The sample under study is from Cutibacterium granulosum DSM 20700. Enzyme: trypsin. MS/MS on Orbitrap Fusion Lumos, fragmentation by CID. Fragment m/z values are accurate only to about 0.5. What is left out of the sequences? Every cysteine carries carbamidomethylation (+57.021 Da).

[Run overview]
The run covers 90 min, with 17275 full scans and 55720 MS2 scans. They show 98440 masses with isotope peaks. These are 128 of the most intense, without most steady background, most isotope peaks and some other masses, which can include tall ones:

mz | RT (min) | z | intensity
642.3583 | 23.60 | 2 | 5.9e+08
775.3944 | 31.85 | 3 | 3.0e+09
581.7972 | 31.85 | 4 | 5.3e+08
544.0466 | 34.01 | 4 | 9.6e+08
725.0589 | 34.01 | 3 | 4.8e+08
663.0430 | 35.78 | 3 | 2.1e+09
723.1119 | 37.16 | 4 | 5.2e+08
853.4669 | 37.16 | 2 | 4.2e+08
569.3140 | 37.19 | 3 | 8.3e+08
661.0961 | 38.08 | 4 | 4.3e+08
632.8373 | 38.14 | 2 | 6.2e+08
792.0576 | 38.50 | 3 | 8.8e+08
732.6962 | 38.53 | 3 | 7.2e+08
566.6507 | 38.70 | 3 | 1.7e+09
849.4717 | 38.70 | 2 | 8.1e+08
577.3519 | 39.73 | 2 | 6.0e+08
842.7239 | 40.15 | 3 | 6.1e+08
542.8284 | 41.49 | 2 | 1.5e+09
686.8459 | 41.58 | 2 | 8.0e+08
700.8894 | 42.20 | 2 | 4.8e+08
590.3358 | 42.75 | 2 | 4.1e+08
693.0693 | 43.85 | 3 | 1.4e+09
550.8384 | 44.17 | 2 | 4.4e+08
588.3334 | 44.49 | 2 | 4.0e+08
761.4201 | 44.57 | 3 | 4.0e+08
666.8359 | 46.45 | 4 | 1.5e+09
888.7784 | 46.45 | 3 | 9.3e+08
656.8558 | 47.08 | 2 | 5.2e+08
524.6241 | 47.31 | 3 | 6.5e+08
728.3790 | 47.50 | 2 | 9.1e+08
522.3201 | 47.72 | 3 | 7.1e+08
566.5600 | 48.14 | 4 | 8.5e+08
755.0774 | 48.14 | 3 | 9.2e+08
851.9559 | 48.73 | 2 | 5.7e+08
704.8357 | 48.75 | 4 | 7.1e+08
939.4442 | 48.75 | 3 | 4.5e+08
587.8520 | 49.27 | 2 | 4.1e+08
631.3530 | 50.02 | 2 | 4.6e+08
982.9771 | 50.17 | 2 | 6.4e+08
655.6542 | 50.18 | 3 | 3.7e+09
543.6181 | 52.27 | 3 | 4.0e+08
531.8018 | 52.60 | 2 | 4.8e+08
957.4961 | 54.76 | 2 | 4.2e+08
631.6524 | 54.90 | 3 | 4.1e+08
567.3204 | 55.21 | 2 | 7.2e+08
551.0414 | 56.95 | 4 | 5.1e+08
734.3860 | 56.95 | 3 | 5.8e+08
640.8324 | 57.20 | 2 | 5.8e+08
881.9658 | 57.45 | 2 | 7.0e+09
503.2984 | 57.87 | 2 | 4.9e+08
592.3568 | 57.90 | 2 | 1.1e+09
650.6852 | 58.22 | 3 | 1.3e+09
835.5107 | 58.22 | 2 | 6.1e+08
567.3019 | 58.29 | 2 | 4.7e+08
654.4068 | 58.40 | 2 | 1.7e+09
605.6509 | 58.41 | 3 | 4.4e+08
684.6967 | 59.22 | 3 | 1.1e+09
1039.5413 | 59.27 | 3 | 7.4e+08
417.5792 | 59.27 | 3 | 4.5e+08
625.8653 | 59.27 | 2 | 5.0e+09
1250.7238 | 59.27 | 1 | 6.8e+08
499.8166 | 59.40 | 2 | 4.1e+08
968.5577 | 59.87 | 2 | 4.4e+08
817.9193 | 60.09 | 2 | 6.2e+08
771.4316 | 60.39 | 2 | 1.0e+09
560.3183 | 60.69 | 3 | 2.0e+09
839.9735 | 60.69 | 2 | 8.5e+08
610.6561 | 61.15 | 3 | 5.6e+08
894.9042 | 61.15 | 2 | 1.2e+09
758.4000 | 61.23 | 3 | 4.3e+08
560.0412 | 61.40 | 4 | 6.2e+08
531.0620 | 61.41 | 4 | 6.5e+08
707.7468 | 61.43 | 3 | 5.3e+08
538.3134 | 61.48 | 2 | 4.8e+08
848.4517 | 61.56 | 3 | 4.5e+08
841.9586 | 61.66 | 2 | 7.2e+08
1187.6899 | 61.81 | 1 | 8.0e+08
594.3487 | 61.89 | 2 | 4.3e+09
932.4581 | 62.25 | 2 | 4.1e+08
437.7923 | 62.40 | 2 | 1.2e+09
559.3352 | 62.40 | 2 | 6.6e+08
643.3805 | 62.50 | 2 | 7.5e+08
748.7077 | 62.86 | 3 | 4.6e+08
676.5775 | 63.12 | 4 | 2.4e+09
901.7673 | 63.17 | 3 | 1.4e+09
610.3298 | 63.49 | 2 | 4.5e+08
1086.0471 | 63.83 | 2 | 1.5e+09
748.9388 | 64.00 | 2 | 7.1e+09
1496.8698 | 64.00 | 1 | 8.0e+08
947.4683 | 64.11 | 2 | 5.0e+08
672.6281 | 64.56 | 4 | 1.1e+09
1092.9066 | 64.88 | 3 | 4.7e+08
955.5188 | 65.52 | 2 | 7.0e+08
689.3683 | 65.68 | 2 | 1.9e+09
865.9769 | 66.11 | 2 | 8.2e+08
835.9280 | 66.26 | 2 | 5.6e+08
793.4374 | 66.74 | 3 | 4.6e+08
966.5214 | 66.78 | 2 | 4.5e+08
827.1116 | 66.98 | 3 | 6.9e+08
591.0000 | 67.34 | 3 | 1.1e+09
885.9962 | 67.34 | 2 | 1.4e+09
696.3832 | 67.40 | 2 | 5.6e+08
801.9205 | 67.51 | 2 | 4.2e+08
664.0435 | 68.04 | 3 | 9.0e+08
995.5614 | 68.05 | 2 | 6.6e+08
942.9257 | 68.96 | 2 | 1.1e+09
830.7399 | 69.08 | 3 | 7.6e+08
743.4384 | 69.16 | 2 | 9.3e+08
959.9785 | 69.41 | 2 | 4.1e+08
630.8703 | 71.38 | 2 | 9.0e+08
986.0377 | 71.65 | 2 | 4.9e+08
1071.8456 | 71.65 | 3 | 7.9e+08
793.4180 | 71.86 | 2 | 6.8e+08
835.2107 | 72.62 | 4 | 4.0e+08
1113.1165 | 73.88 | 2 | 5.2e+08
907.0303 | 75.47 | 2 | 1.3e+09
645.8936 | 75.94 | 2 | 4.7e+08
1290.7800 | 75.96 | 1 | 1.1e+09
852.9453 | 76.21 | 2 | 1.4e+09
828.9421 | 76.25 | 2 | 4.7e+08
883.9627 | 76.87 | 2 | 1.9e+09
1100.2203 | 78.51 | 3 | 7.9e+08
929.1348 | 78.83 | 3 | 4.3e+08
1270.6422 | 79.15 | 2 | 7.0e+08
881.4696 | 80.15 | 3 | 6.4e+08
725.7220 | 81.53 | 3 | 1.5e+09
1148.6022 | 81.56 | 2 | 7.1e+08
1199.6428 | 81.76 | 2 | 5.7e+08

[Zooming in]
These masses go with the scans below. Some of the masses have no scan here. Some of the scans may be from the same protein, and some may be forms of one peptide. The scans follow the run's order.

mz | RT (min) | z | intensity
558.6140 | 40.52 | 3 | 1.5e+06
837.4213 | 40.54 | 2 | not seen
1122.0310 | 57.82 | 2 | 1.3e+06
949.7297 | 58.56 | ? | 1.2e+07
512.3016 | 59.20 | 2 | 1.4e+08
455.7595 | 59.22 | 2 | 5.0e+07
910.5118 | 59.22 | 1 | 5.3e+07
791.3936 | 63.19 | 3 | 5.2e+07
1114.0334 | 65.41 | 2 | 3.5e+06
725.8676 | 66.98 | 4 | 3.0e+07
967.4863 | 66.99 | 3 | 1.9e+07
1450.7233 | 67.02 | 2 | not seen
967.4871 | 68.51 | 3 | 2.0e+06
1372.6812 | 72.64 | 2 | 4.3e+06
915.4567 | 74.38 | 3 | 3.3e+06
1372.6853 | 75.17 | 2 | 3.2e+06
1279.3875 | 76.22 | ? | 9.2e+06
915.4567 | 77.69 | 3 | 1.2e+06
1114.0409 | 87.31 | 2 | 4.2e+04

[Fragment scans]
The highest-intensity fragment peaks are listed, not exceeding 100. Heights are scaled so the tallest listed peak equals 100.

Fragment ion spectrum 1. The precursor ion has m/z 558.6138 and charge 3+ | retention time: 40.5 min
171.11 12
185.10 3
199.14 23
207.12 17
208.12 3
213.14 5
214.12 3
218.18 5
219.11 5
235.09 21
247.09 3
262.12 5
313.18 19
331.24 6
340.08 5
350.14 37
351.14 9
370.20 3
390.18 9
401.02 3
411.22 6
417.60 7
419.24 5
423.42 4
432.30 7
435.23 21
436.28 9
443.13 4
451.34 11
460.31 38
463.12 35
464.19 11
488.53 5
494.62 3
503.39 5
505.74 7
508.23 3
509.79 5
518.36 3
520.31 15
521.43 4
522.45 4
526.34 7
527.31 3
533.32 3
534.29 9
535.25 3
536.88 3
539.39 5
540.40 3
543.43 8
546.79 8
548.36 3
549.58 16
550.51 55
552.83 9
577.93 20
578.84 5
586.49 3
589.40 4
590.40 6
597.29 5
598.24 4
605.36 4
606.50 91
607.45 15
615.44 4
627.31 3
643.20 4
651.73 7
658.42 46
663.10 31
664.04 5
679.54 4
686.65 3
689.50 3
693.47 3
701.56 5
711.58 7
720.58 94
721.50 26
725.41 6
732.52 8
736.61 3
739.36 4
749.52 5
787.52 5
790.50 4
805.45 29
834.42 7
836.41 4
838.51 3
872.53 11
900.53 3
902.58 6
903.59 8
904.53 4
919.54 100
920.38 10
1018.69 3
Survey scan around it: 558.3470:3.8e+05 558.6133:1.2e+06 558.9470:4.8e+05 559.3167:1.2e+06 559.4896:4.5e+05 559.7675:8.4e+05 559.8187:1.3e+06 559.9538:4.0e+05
First choice: AYDIGSGGVDHVLASGR
Assignment confidence: 0.99
Competing matches: none close
Identified fragments: 207.12 [a(2)], 235.09 [b(2)], 350.14 [b(3)], 351.14 [b(3) isotope], 390.18 [y(4)], 435.23 [a(4)], 463.12 [b(4)], 464.19 [b(4) isotope], 503.39 [y(5)], 520.31 [b(5)], 521.43 [b(5) isotope], 534.29 [y(11)^2+], 552.83 [prec-H2O^3+], 577.93 [y(12)^2+], 606.50 [y(13)^2+], 663.10 [y(14)^2+], 720.58 [y(15)^2+], 739.36 [y(7)]

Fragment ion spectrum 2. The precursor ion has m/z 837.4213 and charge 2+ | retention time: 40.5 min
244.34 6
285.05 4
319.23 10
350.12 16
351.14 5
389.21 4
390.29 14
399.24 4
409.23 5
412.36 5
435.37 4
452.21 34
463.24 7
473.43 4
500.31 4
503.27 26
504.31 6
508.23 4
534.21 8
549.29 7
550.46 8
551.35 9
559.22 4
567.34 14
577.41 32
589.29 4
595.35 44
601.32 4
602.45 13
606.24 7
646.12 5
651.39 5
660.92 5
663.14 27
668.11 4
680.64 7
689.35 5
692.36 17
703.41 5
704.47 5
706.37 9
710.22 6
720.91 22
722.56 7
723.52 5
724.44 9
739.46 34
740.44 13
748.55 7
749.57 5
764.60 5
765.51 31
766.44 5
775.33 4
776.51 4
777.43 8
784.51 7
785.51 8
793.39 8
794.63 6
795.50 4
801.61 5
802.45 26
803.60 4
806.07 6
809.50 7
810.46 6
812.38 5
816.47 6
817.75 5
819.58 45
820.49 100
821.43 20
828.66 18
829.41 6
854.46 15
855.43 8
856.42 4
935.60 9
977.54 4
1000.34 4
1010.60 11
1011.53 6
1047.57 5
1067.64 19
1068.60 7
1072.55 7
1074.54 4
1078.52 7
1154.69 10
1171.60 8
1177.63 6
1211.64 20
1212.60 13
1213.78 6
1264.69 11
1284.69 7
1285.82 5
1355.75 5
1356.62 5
Same neutral mass as scan 1, at another charge and at about the same time. Shared peaks include that scan's b(3), b(4), y(4), y(5), y(7), y(11)^2+ and y(14)^2+.
First choice: AYDIGSGGVDHVLASGR
Assignment confidence: 0.99
Competing matches: none close
Identified fragments: 319.23 [y(3)], 350.12 [b(3)], 351.14 [b(3) isotope], 390.29 [y(4)], 435.37 [a(4)], 463.24 [b(4)], 503.27 [y(5)], 504.31 [y(5) isotope], 534.21 [y(11)^2+], 577.41 [b(12)-H2O^2+ or y(12)^2+], 589.29 [b(6)-H2O], 602.45 [y(6)], 663.14 [y(14)^2+], 703.41 [b(8)-H2O], 739.46 [y(7)], 740.44 [y(7) isotope], 802.45 [b(9)-H2O], 803.60 [b(9)-H2O isotope], 820.49 [b(9)], 821.43 [b(9) isotope], 828.66 [prec-H2O^2+], 854.46 [y(8)], 855.43 [y(8) isotope], 935.60 [b(10) or y(9)-H2O], 1010.60 [y(10)], 1011.53 [y(10) isotope], 1067.64 [y(11)], 1068.60 [y(11) isotope], 1072.55 [b(11)], 1154.69 [y(12)], 1171.60 [b(12)], 1211.64 [y(13)], 1212.60 [y(13) isotope], 1284.69 [b(13)], 1285.82 [b(13) isotope], 1355.75 [b(14)], 1356.62 [b(14) isotope]

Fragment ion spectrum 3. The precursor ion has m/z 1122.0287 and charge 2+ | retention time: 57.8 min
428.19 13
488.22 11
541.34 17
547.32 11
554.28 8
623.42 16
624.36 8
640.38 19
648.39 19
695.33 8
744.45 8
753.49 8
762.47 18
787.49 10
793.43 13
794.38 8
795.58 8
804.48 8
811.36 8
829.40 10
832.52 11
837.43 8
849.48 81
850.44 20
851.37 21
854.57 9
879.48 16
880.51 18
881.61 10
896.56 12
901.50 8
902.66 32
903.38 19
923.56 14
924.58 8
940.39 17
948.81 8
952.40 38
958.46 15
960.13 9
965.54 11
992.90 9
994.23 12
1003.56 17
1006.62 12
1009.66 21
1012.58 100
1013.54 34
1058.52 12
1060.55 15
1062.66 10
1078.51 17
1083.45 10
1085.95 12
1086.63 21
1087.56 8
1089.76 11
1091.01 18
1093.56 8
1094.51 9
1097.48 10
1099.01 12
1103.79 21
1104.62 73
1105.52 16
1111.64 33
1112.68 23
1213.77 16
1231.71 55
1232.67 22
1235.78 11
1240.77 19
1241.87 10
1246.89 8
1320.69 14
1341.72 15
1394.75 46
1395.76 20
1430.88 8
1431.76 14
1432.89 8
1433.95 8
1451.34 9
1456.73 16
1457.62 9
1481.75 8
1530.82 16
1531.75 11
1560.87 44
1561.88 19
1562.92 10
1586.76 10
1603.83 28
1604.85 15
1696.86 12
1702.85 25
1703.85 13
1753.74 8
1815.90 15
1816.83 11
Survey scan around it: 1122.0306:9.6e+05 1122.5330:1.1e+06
First choice: DVNVLVM[Oxidation]DTEVYSNTGGQASK
Assignment confidence: 0.99
Competing matches: none close
Identified fragments: 428.19 [b(4)], 541.34 [b(5)], 547.32 [y(6)], 623.42 [b(6)-NH3], 624.36 [b(6)-NH3 isotope], 640.38 [b(6)], 648.39 [y(7)], 744.45 [y(8)-H2O], 762.47 [y(8)], 787.49 [b(7)], 832.52 [y(9)-NH3], 849.48 [y(9)], 850.44 [y(9) isotope], 902.66 [b(8)], 1003.56 [b(9)], 1012.58 [y(10)], 1013.54 [y(10) isotope], 1093.56 [y(11)-H2O], 1104.62 [a(10)], 1111.64 [y(11)], 1112.68 [y(11) isotope], 1213.77 [b(11)-H2O], 1231.71 [b(11)], 1232.67 [b(11) isotope], 1240.77 [y(12)], 1241.87 [y(12) isotope], 1341.72 [y(13)], 1394.75 [b(12)], 1395.76 [b(12) isotope], 1456.73 [y(14)], 1457.62 [y(14) isotope], 1481.75 [b(13)], 1586.76 [y(15)-NH3], 1603.83 [y(15)], 1604.85 [y(15) isotope], 1696.86 [b(15)], 1702.85 [y(16)], 1703.85 [y(16) isotope], 1753.74 [b(16)], 1815.90 [y(17)], 1816.83 [y(17) isotope]

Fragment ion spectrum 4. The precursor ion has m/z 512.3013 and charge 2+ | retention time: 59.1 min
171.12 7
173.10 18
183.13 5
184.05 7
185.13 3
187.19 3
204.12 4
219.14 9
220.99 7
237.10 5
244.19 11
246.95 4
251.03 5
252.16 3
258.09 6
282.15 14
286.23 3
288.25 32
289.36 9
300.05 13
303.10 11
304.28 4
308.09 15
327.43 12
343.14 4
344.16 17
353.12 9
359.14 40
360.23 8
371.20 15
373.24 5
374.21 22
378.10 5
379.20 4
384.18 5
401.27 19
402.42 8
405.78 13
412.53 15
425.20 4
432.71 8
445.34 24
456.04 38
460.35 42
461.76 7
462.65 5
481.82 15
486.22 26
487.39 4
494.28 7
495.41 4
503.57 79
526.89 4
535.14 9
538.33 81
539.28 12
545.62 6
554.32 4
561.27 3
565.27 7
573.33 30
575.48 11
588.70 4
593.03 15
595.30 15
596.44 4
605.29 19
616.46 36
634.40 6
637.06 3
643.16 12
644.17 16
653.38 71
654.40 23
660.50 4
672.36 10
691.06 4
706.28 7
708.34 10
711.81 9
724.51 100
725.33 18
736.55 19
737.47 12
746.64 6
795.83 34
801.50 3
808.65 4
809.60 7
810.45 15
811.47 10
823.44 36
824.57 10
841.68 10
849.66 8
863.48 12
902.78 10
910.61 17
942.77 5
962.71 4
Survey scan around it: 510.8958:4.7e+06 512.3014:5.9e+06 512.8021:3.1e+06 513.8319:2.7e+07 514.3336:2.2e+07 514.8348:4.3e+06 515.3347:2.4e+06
First choice: LSVADHLLR
Assignment confidence: 0.99
Competing matches: none close
Identified fragments: 173.10 [a(2)], 183.13 [b(2)-H2O], 282.15 [b(3)-H2O], 288.25 [y(2)], 327.43 [y(5)^2+], 371.20 [b(4)], 401.27 [y(3)], 412.53 [y(7)^2+], 456.04 [y(8)^2+], 486.22 [b(5)], 487.39 [b(5) isotope], 503.57 [prec-H2O^2+], 538.33 [y(4)], 539.28 [y(4) isotope], 595.30 [a(6)], 605.29 [b(6)-H2O], 653.38 [y(5)], 654.40 [y(5) isotope], 724.51 [y(6)], 725.33 [y(6) isotope], 736.55 [b(7)], 823.44 [y(7)], 824.57 [y(7) isotope], 910.61 [y(8)]

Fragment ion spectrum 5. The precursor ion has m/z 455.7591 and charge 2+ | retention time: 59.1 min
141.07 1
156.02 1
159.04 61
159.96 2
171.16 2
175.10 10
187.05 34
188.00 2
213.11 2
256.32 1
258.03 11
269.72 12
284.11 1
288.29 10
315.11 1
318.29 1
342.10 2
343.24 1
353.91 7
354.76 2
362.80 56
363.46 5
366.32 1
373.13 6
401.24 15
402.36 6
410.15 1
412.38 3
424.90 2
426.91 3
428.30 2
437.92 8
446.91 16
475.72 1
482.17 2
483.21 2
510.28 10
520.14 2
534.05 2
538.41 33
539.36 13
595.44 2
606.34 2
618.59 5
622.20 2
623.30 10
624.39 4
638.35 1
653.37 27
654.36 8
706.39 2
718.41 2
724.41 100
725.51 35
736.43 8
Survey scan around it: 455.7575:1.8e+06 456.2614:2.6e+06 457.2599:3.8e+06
Relative to scan 4, this peptide measures about 113.08 Da lighter. The two peak together, so the shorter may have broken off the longer in the ion source. The peaks in common include that scan's y(2), y(3), y(4), y(5), y(6) and y(7)^2+. Moved by the same mass: that scan's b(4) to 258.03 (b(3) here), b(5) to 373.13 (b(4) here), b(7) to 623.30 (b(6) here).
First choice: SVADHLLR
Assignment confidence: 0.99
Competing matches: none close
Identified fragments: 159.04 [a(2)], 175.10 [y(1)], 187.05 [b(2)], 258.03 [b(3)], 269.72 [y(4)^2+], 288.29 [y(2)], 362.80 [y(6)^2+], 373.13 [b(4)], 401.24 [y(3)], 402.36 [y(3) isotope], 412.38 [y(7)^2+], 446.91 [prec-H2O^2+], 510.28 [b(5)], 538.41 [y(4)], 539.36 [y(4) isotope], 623.30 [b(6)], 624.39 [b(6) isotope], 653.37 [y(5)], 654.36 [y(5) isotope], 718.41 [b(7)-H2O], 724.41 [y(6)], 725.51 [y(6) isotope], 736.43 [b(7)]

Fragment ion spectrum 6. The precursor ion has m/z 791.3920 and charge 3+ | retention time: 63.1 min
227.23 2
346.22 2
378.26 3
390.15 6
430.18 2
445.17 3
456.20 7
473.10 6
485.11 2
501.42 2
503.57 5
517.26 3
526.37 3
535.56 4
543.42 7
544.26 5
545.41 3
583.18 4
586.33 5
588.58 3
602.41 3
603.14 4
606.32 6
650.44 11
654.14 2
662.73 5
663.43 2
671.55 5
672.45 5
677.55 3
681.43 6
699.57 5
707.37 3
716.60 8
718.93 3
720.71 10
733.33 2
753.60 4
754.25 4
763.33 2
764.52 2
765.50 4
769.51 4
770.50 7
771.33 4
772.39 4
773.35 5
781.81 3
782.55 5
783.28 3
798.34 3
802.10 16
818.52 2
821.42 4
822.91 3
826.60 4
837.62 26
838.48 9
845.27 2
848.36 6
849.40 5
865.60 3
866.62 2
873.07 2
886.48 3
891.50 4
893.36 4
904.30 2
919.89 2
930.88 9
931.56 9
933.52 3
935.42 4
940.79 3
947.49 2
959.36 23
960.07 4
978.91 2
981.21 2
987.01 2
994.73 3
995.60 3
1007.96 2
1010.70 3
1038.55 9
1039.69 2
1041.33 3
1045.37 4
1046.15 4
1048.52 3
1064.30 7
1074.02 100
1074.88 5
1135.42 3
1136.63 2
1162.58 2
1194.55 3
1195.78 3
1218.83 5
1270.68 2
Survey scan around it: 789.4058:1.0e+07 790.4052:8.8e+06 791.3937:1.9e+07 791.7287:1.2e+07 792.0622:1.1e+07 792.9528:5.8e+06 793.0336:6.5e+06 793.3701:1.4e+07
Relative to scan 2, the neutral mass is about 698.33 Da heavier. Recurring here: that scan's y(4), y(6) and y(10). Moved by the same mass: scan 2's b(3) to 1048.52 (b(10) here).
First choice: IIGGDGWAYDIGSGGVDHVLASGR
Assignment confidence: 0.98
Competing matches: none close
Identified fragments: 227.23 [b(2)], 390.15 [y(4)], 456.20 [b(5)], 602.41 [y(6)], 720.71 [y(15)^2+], 770.50 [b(8)], 771.33 [b(8) isotope], 802.10 [y(16)^2+], 837.62 [y(17)^2+], 930.88 [y(18)^2+], 933.52 [b(9)], 959.36 [y(19)^2+], 1010.70 [y(10)], 1048.52 [b(10)]

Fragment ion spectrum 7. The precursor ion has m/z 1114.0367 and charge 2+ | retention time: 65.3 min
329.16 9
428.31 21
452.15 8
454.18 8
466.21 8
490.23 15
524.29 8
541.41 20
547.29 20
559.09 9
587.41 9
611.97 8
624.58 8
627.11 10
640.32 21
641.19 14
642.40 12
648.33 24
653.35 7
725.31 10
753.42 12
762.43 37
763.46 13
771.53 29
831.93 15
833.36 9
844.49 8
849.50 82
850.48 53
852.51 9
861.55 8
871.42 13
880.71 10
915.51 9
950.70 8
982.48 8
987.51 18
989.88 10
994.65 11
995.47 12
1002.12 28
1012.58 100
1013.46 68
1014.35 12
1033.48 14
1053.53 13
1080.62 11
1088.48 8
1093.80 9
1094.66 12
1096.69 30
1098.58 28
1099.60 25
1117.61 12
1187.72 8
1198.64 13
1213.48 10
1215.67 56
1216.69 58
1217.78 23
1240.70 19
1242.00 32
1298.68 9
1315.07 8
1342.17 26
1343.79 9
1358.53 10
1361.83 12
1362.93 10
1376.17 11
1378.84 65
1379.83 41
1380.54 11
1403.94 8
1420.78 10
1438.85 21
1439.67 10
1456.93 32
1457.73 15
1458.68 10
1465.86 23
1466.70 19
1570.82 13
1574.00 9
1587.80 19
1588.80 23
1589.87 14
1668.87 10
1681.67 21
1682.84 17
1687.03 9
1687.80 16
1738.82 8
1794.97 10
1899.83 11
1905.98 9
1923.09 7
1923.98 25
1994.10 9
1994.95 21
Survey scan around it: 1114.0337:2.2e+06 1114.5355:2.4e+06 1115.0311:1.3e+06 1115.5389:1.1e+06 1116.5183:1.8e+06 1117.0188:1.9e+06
Against scan 3, this peptide measures about 15.98 Da lighter. Shared peaks include that scan's b(6), y(6), y(7), y(8), y(9), y(10), y(12) and y(14). Moved by the same mass: that scan's b(7) to 771.53, b(9) to 987.51, b(11) to 1215.67, b(12) to 1378.84, b(13) to 1465.86.
First choice: DVNVLVMDTEVYSNTGGQASK
Assignment confidence: 0.99
Competing matches: none close
Identified fragments: 329.16 [b(3)], 428.31 [b(4)], 490.23 [y(5)], 524.29 [b(5)-NH3], 541.41 [b(5)], 547.29 [y(6)], 611.97 [y(12)-H2O^2+], 640.32 [b(6)], 648.33 [y(7)], 753.42 [b(7)-H2O], 762.43 [y(8)], 763.46 [y(8) isotope], 771.53 [b(7)], 849.50 [y(9)], 850.48 [y(9) isotope], 987.51 [b(9)], 1012.58 [y(10)], 1013.46 [y(10) isotope], 1088.48 [a(10)], 1098.58 [b(10)-H2O], 1187.72 [a(11)], 1198.64 [b(11)-NH3], 1215.67 [b(11)], 1240.70 [y(12)], 1378.84 [b(12)], 1379.83 [b(12) isotope], 1456.93 [y(14)], 1457.73 [y(14) isotope], 1465.86 [b(13)], 1466.70 [b(13) isotope], 1587.80 [y(15)], 1668.87 [y(16)-H2O], 1794.97 [b(17)], 1905.98 [b(18)-NH3], 1923.09 [b(18)], 1994.10 [b(19)]

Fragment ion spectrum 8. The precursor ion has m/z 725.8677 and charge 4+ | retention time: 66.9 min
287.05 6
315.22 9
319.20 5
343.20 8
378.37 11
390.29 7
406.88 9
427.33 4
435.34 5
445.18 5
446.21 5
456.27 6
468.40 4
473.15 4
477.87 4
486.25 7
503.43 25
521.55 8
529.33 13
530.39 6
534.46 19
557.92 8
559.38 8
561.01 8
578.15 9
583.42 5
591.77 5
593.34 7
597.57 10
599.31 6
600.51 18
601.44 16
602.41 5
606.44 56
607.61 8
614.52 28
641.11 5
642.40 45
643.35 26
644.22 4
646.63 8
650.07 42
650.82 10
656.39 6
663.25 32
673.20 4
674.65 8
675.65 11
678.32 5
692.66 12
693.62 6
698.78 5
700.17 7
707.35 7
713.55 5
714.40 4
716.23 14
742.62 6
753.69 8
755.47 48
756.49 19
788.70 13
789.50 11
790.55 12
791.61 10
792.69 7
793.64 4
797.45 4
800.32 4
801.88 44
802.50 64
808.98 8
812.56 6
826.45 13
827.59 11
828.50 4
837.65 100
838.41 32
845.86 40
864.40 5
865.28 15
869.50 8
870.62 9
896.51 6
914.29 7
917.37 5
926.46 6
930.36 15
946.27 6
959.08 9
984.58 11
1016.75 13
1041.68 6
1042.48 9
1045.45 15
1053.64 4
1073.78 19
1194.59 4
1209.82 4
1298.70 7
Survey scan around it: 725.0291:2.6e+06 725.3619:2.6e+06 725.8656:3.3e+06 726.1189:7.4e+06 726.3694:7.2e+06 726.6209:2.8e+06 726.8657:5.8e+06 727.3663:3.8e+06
Compared with scan 6, the neutral mass is about 528.29 Da heavier. The peaks in common include that scan's y(4), y(16)^2+, y(17)^2+ and y(19)^2+. Moved by the same mass: that scan's b(2) to 755.47 (b(6) here), b(5) to 984.58 (b(9) here), b(8) to 1298.70 (b(12) here).
First choice: RSVWIIGGDGWAYDIGSGGVDHVLASGR
Assignment confidence: 0.98
Competing matches: none close
Identified fragments: 315.22 [a(3)], 319.20 [y(3)], 343.20 [b(3)], 378.37 [b(6)^2+], 390.29 [y(4)], 406.88 [b(7)^2+], 503.43 [y(5)], 529.33 [b(4)], 530.39 [b(4) isotope], 534.46 [y(11)^2+], 578.15 [y(12)^2+], 606.44 [y(13)^2+], 642.40 [b(5)], 650.07 [b(12)^2+], 663.25 [y(14)^2+], 716.23 [y(22)^3+], 755.47 [b(6)], 756.49 [b(6) isotope], 801.88 [y(16)^2+], 812.56 [b(7)], 837.65 [y(17)^2+], 845.86 [b(15)^2+], 869.50 [b(8)], 930.36 [y(18)^2+], 959.08 [y(19)^2+], 984.58 [b(9)], 1016.75 [y(20)^2+], 1041.68 [b(10)], 1045.45 [y(21)^2+], 1073.78 [y(22)^2+], 1298.70 [b(12)]

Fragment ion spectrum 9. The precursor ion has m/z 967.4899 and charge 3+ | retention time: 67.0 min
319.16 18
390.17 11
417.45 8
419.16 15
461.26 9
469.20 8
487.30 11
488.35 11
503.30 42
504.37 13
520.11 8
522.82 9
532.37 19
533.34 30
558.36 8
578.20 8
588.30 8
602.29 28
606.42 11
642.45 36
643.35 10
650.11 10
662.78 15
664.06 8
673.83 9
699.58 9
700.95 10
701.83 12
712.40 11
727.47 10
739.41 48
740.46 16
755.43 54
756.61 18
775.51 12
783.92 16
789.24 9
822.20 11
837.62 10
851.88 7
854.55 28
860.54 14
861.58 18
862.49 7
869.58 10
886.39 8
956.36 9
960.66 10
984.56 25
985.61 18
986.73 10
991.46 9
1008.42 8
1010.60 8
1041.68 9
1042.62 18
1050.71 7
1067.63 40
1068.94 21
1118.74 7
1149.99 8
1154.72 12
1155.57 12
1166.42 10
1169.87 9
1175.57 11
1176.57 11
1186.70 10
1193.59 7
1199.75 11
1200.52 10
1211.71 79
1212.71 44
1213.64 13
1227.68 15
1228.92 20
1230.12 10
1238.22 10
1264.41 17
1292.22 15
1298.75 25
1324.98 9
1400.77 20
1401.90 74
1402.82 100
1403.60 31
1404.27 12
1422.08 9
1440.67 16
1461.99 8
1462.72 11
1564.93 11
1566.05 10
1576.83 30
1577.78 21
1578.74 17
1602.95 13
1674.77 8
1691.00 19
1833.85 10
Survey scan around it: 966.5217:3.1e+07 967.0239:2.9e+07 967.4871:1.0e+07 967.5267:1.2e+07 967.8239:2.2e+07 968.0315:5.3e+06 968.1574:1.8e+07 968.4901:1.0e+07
Same neutral mass as scan 8, at another charge and at about the same time. Recurring here: that scan's b(12)^2+, y(3), y(4), y(5), y(12)^2+, y(13)^2+, y(14)^2+ and y(17)^2+.
First choice: RSVWIIGGDGWAYDIGSGGVDHVLASGR
Assignment confidence: 0.99
Competing matches: none close
Identified fragments: 319.16 [y(3)], 390.17 [y(4)], 503.30 [y(5)], 504.37 [y(5) isotope], 578.20 [y(12)^2+], 602.29 [y(6)], 606.42 [y(13)^2+], 642.45 [b(5)], 643.35 [b(5) isotope], 650.11 [b(12)^2+], 662.78 [y(14)^2+], 727.47 [a(6)], 739.41 [y(7)], 740.46 [y(7) isotope], 755.43 [b(6)], 756.61 [b(6) isotope], 789.24 [b(14)^2+], 837.62 [y(17)^2+], 854.55 [y(8)], 869.58 [b(8)], 984.56 [b(9)], 985.61 [b(9) isotope], 1010.60 [y(10)], 1041.68 [b(10)], 1050.71 [y(11)-NH3], 1067.63 [y(11)], 1149.99 [b(22)^2+], 1154.72 [y(12)], 1186.70 [y(24)^2+], 1193.59 [y(13)-H2O], 1199.75 [b(23)^2+], 1211.71 [y(13)], 1212.71 [y(13) isotope], 1227.68 [b(11)], 1298.75 [b(12)], 1576.83 [b(14)], 1577.78 [b(14) isotope], 1602.95 [y(16)], 1833.85 [b(17)]

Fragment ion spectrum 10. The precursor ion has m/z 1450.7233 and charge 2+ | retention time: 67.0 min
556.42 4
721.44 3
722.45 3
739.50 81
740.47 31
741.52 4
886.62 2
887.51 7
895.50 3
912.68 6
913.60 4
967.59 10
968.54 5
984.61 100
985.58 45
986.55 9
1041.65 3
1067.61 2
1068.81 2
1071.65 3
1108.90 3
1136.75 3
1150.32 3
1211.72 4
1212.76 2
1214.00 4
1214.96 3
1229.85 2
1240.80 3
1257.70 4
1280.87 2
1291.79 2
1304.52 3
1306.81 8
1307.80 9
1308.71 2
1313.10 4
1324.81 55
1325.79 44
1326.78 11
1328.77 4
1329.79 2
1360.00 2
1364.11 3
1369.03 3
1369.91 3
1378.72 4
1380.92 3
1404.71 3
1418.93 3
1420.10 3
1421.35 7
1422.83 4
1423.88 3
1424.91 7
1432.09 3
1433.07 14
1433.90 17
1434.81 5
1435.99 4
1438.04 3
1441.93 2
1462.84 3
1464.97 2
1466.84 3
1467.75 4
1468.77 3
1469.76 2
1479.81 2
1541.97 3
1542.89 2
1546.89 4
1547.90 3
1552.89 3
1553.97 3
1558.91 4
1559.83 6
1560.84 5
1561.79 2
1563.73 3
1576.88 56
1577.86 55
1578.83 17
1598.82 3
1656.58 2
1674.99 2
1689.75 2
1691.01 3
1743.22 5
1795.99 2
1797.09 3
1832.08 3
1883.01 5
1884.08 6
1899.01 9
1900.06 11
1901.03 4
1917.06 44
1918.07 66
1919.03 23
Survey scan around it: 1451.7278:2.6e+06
The same neutral mass as scan 9, at another charge and at about the same time. Shared peaks include scan 9's b(9), b(10), b(14), y(7), y(11) and y(13).
First choice: RSVWIIGGDGWAYDIGSGGVDHVLASGR
Assignment confidence: 0.90
Competing matches: none close
Identified fragments: 722.45 [y(7)-NH3], 739.50 [y(7)], 740.47 [y(7) isotope], 967.59 [b(9)-NH3], 968.54 [b(9)-NH3 isotope], 984.61 [b(9)], 985.58 [b(9) isotope], 1041.65 [b(10)], 1067.61 [y(11)], 1136.75 [y(12)-H2O], 1211.72 [y(13)], 1212.76 [y(13) isotope], 1306.81 [y(14)-H2O], 1307.80 [y(14)-NH3], 1308.71 [y(14)-NH3 isotope], 1324.81 [y(14)], 1325.79 [y(14) isotope], 1422.83 [y(15)-NH3], 1423.88 [y(15)-NH3 isotope], 1433.90 [a(13)], 1558.91 [b(14)-H2O], 1559.83 [b(14)-NH3], 1560.84 [b(14)-NH3 isotope], 1576.88 [b(14)], 1577.86 [b(14) isotope], 1899.01 [y(19)-H2O], 1900.06 [y(19)-H2O isotope], 1917.06 [y(19)]

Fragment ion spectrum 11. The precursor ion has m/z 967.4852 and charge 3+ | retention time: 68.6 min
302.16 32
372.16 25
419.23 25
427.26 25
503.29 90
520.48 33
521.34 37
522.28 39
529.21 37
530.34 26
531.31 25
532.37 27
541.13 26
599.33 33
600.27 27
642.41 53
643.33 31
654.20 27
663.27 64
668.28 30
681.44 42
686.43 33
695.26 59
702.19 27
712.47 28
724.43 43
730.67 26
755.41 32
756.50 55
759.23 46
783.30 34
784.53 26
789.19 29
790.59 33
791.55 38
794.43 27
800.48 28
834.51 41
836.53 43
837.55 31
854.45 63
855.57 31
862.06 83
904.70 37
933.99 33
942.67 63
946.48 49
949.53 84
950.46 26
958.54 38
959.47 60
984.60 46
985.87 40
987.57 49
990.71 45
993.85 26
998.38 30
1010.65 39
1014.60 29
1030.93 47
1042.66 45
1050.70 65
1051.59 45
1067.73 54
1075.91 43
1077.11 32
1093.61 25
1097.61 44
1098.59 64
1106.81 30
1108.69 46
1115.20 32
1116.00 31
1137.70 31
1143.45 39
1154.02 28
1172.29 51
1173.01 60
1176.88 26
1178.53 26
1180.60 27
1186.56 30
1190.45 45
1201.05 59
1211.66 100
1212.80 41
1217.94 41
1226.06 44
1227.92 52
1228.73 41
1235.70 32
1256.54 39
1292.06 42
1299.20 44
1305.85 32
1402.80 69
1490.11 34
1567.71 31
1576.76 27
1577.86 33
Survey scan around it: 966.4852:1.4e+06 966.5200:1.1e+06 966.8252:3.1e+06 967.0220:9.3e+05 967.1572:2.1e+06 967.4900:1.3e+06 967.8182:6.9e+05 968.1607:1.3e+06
Same neutral mass as scan 10, at another charge, but 2 min later. The peaks in common include that scan's b(9), b(14), y(11) and y(13).
First choice: RSVWIIGGDGWAYDIGSGGVDHVLASGR
Assignment confidence: 0.99
Competing matches: none close
Identified fragments: 372.16 [y(4)-H2O], 503.29 [y(5)], 521.34 [b(10)^2+], 642.41 [b(5)], 755.41 [b(6)], 789.19 [b(14)^2+], 800.48 [b(23)^3+], 854.45 [y(8)], 855.57 [y(8) isotope], 984.60 [b(9)], 1010.65 [y(10)], 1067.73 [y(11)], 1186.56 [y(24)^2+], 1211.66 [y(13)], 1212.80 [y(13) isotope], 1576.76 [b(14)]

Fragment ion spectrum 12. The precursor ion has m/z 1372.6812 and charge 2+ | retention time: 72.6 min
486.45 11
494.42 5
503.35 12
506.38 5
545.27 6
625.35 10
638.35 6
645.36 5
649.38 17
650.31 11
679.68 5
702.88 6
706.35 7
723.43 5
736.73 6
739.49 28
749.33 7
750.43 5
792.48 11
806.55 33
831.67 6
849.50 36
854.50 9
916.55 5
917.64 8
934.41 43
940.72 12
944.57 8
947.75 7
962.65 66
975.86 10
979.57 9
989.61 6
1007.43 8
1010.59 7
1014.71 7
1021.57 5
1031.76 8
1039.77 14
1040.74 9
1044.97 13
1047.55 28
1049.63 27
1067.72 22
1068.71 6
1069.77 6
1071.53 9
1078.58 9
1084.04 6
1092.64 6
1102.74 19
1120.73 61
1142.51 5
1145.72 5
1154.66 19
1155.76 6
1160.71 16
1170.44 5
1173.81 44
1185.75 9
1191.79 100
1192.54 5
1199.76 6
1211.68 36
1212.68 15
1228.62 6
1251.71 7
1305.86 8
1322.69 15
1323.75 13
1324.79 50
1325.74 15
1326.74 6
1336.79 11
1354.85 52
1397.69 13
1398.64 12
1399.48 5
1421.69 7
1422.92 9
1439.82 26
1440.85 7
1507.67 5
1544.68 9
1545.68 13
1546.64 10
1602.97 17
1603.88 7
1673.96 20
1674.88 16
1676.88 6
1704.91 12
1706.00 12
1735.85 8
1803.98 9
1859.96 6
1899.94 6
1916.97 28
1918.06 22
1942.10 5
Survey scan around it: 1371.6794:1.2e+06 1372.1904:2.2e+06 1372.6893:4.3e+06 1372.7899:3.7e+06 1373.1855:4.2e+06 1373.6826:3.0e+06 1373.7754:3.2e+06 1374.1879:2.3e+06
Relative to scan 10, the neutral mass is about 156.08 Da lighter. Shared peaks include scan 10's y(7), y(11), y(13), y(14) and y(19).
First choice: SVWIIGGDGWAYDIGSGGVDHVLASGR
Assignment confidence: 0.99
Competing matches: none close
Identified fragments: 486.45 [b(4)], 503.35 [y(5)], 638.35 [b(6)-H2O], 739.49 [y(7)], 854.50 [y(8)], 1010.59 [y(10)], 1044.97 [y(21)^2+], 1049.63 [y(11)-H2O], 1067.72 [y(11)], 1068.71 [y(11) isotope], 1071.53 [b(10)], 1142.51 [b(11)], 1154.66 [y(12)], 1155.76 [y(12) isotope], 1211.68 [y(13)], 1212.68 [y(13) isotope], 1305.86 [b(12)], 1324.79 [y(14)], 1325.74 [y(14) isotope], 1439.82 [y(15)], 1440.85 [y(15) isotope], 1602.97 [y(16)], 1603.88 [y(16) isotope], 1673.96 [y(17)], 1674.88 [y(17) isotope], 1859.96 [y(18)], 1899.94 [y(19)-NH3], 1916.97 [y(19)], 1918.06 [y(19) isotope]

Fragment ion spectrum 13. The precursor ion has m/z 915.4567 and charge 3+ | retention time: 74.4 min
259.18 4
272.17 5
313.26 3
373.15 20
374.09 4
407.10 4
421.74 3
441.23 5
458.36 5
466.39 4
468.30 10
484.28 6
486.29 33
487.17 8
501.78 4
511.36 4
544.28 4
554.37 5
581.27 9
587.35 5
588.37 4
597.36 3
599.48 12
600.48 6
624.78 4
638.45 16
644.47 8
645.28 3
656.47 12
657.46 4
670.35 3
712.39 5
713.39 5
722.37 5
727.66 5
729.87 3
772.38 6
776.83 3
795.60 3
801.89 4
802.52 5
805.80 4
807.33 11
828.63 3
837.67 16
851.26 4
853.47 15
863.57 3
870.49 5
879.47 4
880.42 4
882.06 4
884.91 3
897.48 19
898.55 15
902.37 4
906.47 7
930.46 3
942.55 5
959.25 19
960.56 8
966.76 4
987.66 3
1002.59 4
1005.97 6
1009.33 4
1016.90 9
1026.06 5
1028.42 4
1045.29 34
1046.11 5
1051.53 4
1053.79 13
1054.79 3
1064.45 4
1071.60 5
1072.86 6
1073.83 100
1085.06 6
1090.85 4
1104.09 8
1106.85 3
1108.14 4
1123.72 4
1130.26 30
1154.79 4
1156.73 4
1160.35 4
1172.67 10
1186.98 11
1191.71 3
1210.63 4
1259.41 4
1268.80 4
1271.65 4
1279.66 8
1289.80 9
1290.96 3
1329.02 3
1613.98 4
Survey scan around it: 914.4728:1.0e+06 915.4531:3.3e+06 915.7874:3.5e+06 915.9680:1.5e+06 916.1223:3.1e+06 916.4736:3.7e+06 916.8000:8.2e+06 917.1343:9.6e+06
Same neutral mass as scan 12, in a different charge state, but 2 min later. Recurring here: that scan's b(4), b(10) and y(21)^2+.
First choice: SVWIIGGDGWAYDIGSGGVDHVLASGR
Assignment confidence: 0.90
Competing matches: none close
Identified fragments: 373.15 [b(3)], 374.09 [b(3) isotope], 468.30 [b(4)-H2O], 486.29 [b(4)], 487.17 [b(4) isotope], 581.27 [b(5)-H2O], 599.48 [b(5)], 600.48 [b(5) isotope], 638.45 [b(6)-H2O], 656.47 [b(6)], 657.46 [b(6) isotope], 837.67 [y(17)^2+], 853.47 [y(25)^3+], 930.46 [y(18)^2+], 959.25 [y(19)^2+], 1016.90 [y(20)^2+], 1045.29 [y(21)^2+], 1071.60 [b(10)], 1073.83 [y(22)^2+], 1130.26 [y(23)^2+], 1186.98 [y(24)^2+], 1279.66 [y(25)^2+]

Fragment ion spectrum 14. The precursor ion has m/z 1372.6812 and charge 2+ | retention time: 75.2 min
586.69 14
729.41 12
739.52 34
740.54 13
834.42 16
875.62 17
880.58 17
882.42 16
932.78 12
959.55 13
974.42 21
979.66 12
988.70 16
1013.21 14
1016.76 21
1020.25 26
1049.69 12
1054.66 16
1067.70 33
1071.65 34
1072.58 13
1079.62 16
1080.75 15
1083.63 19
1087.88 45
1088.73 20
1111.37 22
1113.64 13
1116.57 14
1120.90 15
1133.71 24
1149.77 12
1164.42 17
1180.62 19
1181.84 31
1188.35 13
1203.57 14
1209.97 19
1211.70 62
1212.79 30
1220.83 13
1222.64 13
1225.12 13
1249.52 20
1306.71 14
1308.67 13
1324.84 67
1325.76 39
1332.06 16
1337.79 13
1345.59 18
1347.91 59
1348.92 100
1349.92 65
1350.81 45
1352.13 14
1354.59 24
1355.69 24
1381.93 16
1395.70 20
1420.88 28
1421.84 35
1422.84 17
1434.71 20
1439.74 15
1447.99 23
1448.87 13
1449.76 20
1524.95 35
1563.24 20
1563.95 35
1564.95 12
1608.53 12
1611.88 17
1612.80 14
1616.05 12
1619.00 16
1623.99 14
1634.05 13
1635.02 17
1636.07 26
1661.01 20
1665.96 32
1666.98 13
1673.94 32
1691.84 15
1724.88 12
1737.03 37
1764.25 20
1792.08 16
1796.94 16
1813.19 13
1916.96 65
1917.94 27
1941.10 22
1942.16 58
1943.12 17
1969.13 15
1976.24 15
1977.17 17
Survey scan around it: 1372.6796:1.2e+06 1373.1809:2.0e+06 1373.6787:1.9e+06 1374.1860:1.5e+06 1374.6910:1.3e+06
The same precursor as scan 12, but 3 min later. Shared peaks include that scan's b(10), y(7), y(11), y(13), y(14), y(15), y(17) and y(19).
First choice: SVWIIGGDGWAYDIGSGGVDHVLASGR
Assignment confidence: 0.90
Competing matches: none close
Identified fragments: 739.52 [y(7)], 740.54 [y(7) isotope], 1016.76 [y(20)^2+], 1049.69 [y(11)-H2O], 1067.70 [y(11)], 1071.65 [b(10)], 1072.58 [b(10) isotope], 1211.70 [y(13)], 1212.79 [y(13) isotope], 1324.84 [y(14)], 1325.76 [y(14) isotope], 1420.88 [b(13)], 1439.74 [y(15)], 1673.94 [y(17)], 1792.08 [b(18)], 1916.96 [y(19)], 1917.94 [y(19) isotope]

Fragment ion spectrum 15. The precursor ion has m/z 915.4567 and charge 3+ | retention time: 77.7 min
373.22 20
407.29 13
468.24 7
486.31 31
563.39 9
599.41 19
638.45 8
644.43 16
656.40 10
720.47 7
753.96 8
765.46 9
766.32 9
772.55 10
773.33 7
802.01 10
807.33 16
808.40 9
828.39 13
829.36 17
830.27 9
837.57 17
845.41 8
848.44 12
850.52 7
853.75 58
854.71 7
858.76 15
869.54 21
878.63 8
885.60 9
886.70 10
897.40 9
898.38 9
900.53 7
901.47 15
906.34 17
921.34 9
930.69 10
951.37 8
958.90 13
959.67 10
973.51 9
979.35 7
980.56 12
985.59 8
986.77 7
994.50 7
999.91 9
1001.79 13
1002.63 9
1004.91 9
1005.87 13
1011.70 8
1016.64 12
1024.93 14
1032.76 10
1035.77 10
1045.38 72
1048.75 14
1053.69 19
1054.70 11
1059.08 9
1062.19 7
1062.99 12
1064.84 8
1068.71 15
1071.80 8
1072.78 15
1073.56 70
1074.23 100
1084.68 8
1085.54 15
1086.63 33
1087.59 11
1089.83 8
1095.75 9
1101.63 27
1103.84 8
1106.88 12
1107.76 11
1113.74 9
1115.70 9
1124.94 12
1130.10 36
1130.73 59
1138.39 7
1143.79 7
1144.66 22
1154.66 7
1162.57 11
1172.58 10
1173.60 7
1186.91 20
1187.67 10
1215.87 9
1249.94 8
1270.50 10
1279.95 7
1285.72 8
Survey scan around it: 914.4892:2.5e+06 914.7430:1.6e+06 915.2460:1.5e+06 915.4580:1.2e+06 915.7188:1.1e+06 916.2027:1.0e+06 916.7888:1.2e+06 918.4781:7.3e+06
Same precursor as scan 13, but 3 min later. Shared peaks include that scan's y(19)^2+, y(20)^2+, y(21)^2+, y(22)^2+, y(23)^2+, y(24)^2+, y(25)^2+ and y(25)^3+.
First choice: SVWIIGGDGWAYDIGSGGVDHVLASGR
Assignment confidence: 0.99
Competing matches: none close
Identified fragments: 373.22 [b(3)], 486.31 [b(4)], 599.41 [b(5)], 656.40 [b(6)], 720.47 [y(15)^2+], 802.01 [y(16)^2+], 828.39 [b(8)], 853.75 [y(25)^3+], 885.60 [b(9)], 930.69 [y(18)^2+], 958.90 [y(19)^2+], 994.50 [b(20)-H2O^2+], 1016.64 [y(20)^2+], 1045.38 [y(21)^2+], 1073.56 [y(22)^2+], 1130.10 [y(23)^2+], 1154.66 [y(12)], 1186.91 [y(24)^2+], 1279.95 [y(25)^2+], 1285.72 [b(26)^2+]

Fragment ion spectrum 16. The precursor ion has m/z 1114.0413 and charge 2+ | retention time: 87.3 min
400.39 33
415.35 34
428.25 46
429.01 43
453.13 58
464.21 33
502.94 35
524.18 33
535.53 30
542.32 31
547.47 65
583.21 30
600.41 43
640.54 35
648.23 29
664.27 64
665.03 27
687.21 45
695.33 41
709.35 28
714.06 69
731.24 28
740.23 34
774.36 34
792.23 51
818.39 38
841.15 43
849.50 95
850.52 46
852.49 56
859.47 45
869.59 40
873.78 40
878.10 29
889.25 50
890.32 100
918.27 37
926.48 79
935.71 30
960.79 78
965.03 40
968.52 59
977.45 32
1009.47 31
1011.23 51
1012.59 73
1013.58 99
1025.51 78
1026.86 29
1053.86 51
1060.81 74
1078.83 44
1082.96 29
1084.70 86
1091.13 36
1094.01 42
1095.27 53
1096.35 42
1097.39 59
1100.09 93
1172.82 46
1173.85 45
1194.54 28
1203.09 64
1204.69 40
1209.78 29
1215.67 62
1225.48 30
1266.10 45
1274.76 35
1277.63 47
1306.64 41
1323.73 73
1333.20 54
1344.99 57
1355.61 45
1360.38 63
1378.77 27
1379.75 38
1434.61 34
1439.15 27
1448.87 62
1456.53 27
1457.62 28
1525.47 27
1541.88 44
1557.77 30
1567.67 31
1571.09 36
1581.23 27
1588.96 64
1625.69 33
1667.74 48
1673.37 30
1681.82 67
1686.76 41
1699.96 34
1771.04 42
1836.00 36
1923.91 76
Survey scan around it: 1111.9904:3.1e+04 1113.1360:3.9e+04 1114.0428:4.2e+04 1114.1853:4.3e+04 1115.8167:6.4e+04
Same precursor as scan 7, but 22 min later. Recurring here: that scan's b(6), b(11), b(12), y(6), y(7), y(9), y(10) and y(14).
First choice: DVNVLVMDTEVYSNTGGQASK
Assignment confidence: 0.90
Competing matches: none close
Identified fragments: 428.25 [b(4)], 547.47 [y(6)], 640.54 [b(6)], 648.23 [y(7)], 849.50 [y(9)], 850.52 [y(9) isotope], 1012.59 [y(10)], 1215.67 [b(11)], 1378.77 [b(12)], 1456.53 [y(14)], 1457.62 [y(14) isotope], 1686.76 [y(16)]

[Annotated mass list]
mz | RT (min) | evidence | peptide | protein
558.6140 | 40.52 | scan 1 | AYDIGSGGVDHVLASGR | Pyruvate-flavodoxin oxidoreductase (A0A9X5R0A4)
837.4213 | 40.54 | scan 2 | AYDIGSGGVDHVLASGR | Pyruvate-flavodoxin oxidoreductase (A0A9X5R0A4)
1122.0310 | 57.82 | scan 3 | DVNVLVM[Oxidation]DTEVYSNTGGQASK | Pyruvate-flavodoxin oxidoreductase (A0A9X5R0A4)
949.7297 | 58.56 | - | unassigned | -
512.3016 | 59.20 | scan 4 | LSVADHLLR | Pyruvate-flavodoxin oxidoreductase (A0A9X5R0A4)
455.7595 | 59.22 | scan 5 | SVADHLLR | Pyruvate-flavodoxin oxidoreductase (A0A9X5R0A4)
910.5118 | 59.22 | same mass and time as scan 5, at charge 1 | SVADHLLR | Pyruvate-flavodoxin oxidoreductase (A0A9X5R0A4)
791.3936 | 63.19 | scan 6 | IIGGDGWAYDIGSGGVDHVLASGR | Pyruvate-flavodoxin oxidoreductase (A0A9X5R0A4)
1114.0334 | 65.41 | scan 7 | DVNVLVMDTEVYSNTGGQASK | Pyruvate-flavodoxin oxidoreductase (A0A9X5R0A4)
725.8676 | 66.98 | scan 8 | RSVWIIGGDGWAYDIGSGGVDHVLASGR | Pyruvate-flavodoxin oxidoreductase (A0A9X5R0A4)
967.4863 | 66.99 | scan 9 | RSVWIIGGDGWAYDIGSGGVDHVLASGR | Pyruvate-flavodoxin oxidoreductase (A0A9X5R0A4)
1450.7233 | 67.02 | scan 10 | RSVWIIGGDGWAYDIGSGGVDHVLASGR | Pyruvate-flavodoxin oxidoreductase (A0A9X5R0A4)
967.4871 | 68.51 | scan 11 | RSVWIIGGDGWAYDIGSGGVDHVLASGR | Pyruvate-flavodoxin oxidoreductase (A0A9X5R0A4)
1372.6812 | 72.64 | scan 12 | SVWIIGGDGWAYDIGSGGVDHVLASGR | Pyruvate-flavodoxin oxidoreductase (A0A9X5R0A4)
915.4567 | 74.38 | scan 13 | SVWIIGGDGWAYDIGSGGVDHVLASGR | Pyruvate-flavodoxin oxidoreductase (A0A9X5R0A4)
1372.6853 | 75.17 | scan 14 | SVWIIGGDGWAYDIGSGGVDHVLASGR | Pyruvate-flavodoxin oxidoreductase (A0A9X5R0A4)
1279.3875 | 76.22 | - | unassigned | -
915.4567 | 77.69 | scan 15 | SVWIIGGDGWAYDIGSGGVDHVLASGR | Pyruvate-flavodoxin oxidoreductase (A0A9X5R0A4)
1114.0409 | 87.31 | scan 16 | DVNVLVMDTEVYSNTGGQASK | Pyruvate-flavodoxin oxidoreductase (A0A9X5R0A4)

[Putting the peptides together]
- Scans 1, 2, 3, 4, 5, 6, 7, 8, 9, 10, 11, 12, 13, 14, 15 and 16: 7 peptides of Pyruvate-flavodoxin oxidoreductase (L860_08700, A0A9X5R0A4). These scans cover residues 957-1014 of its 1199 residues.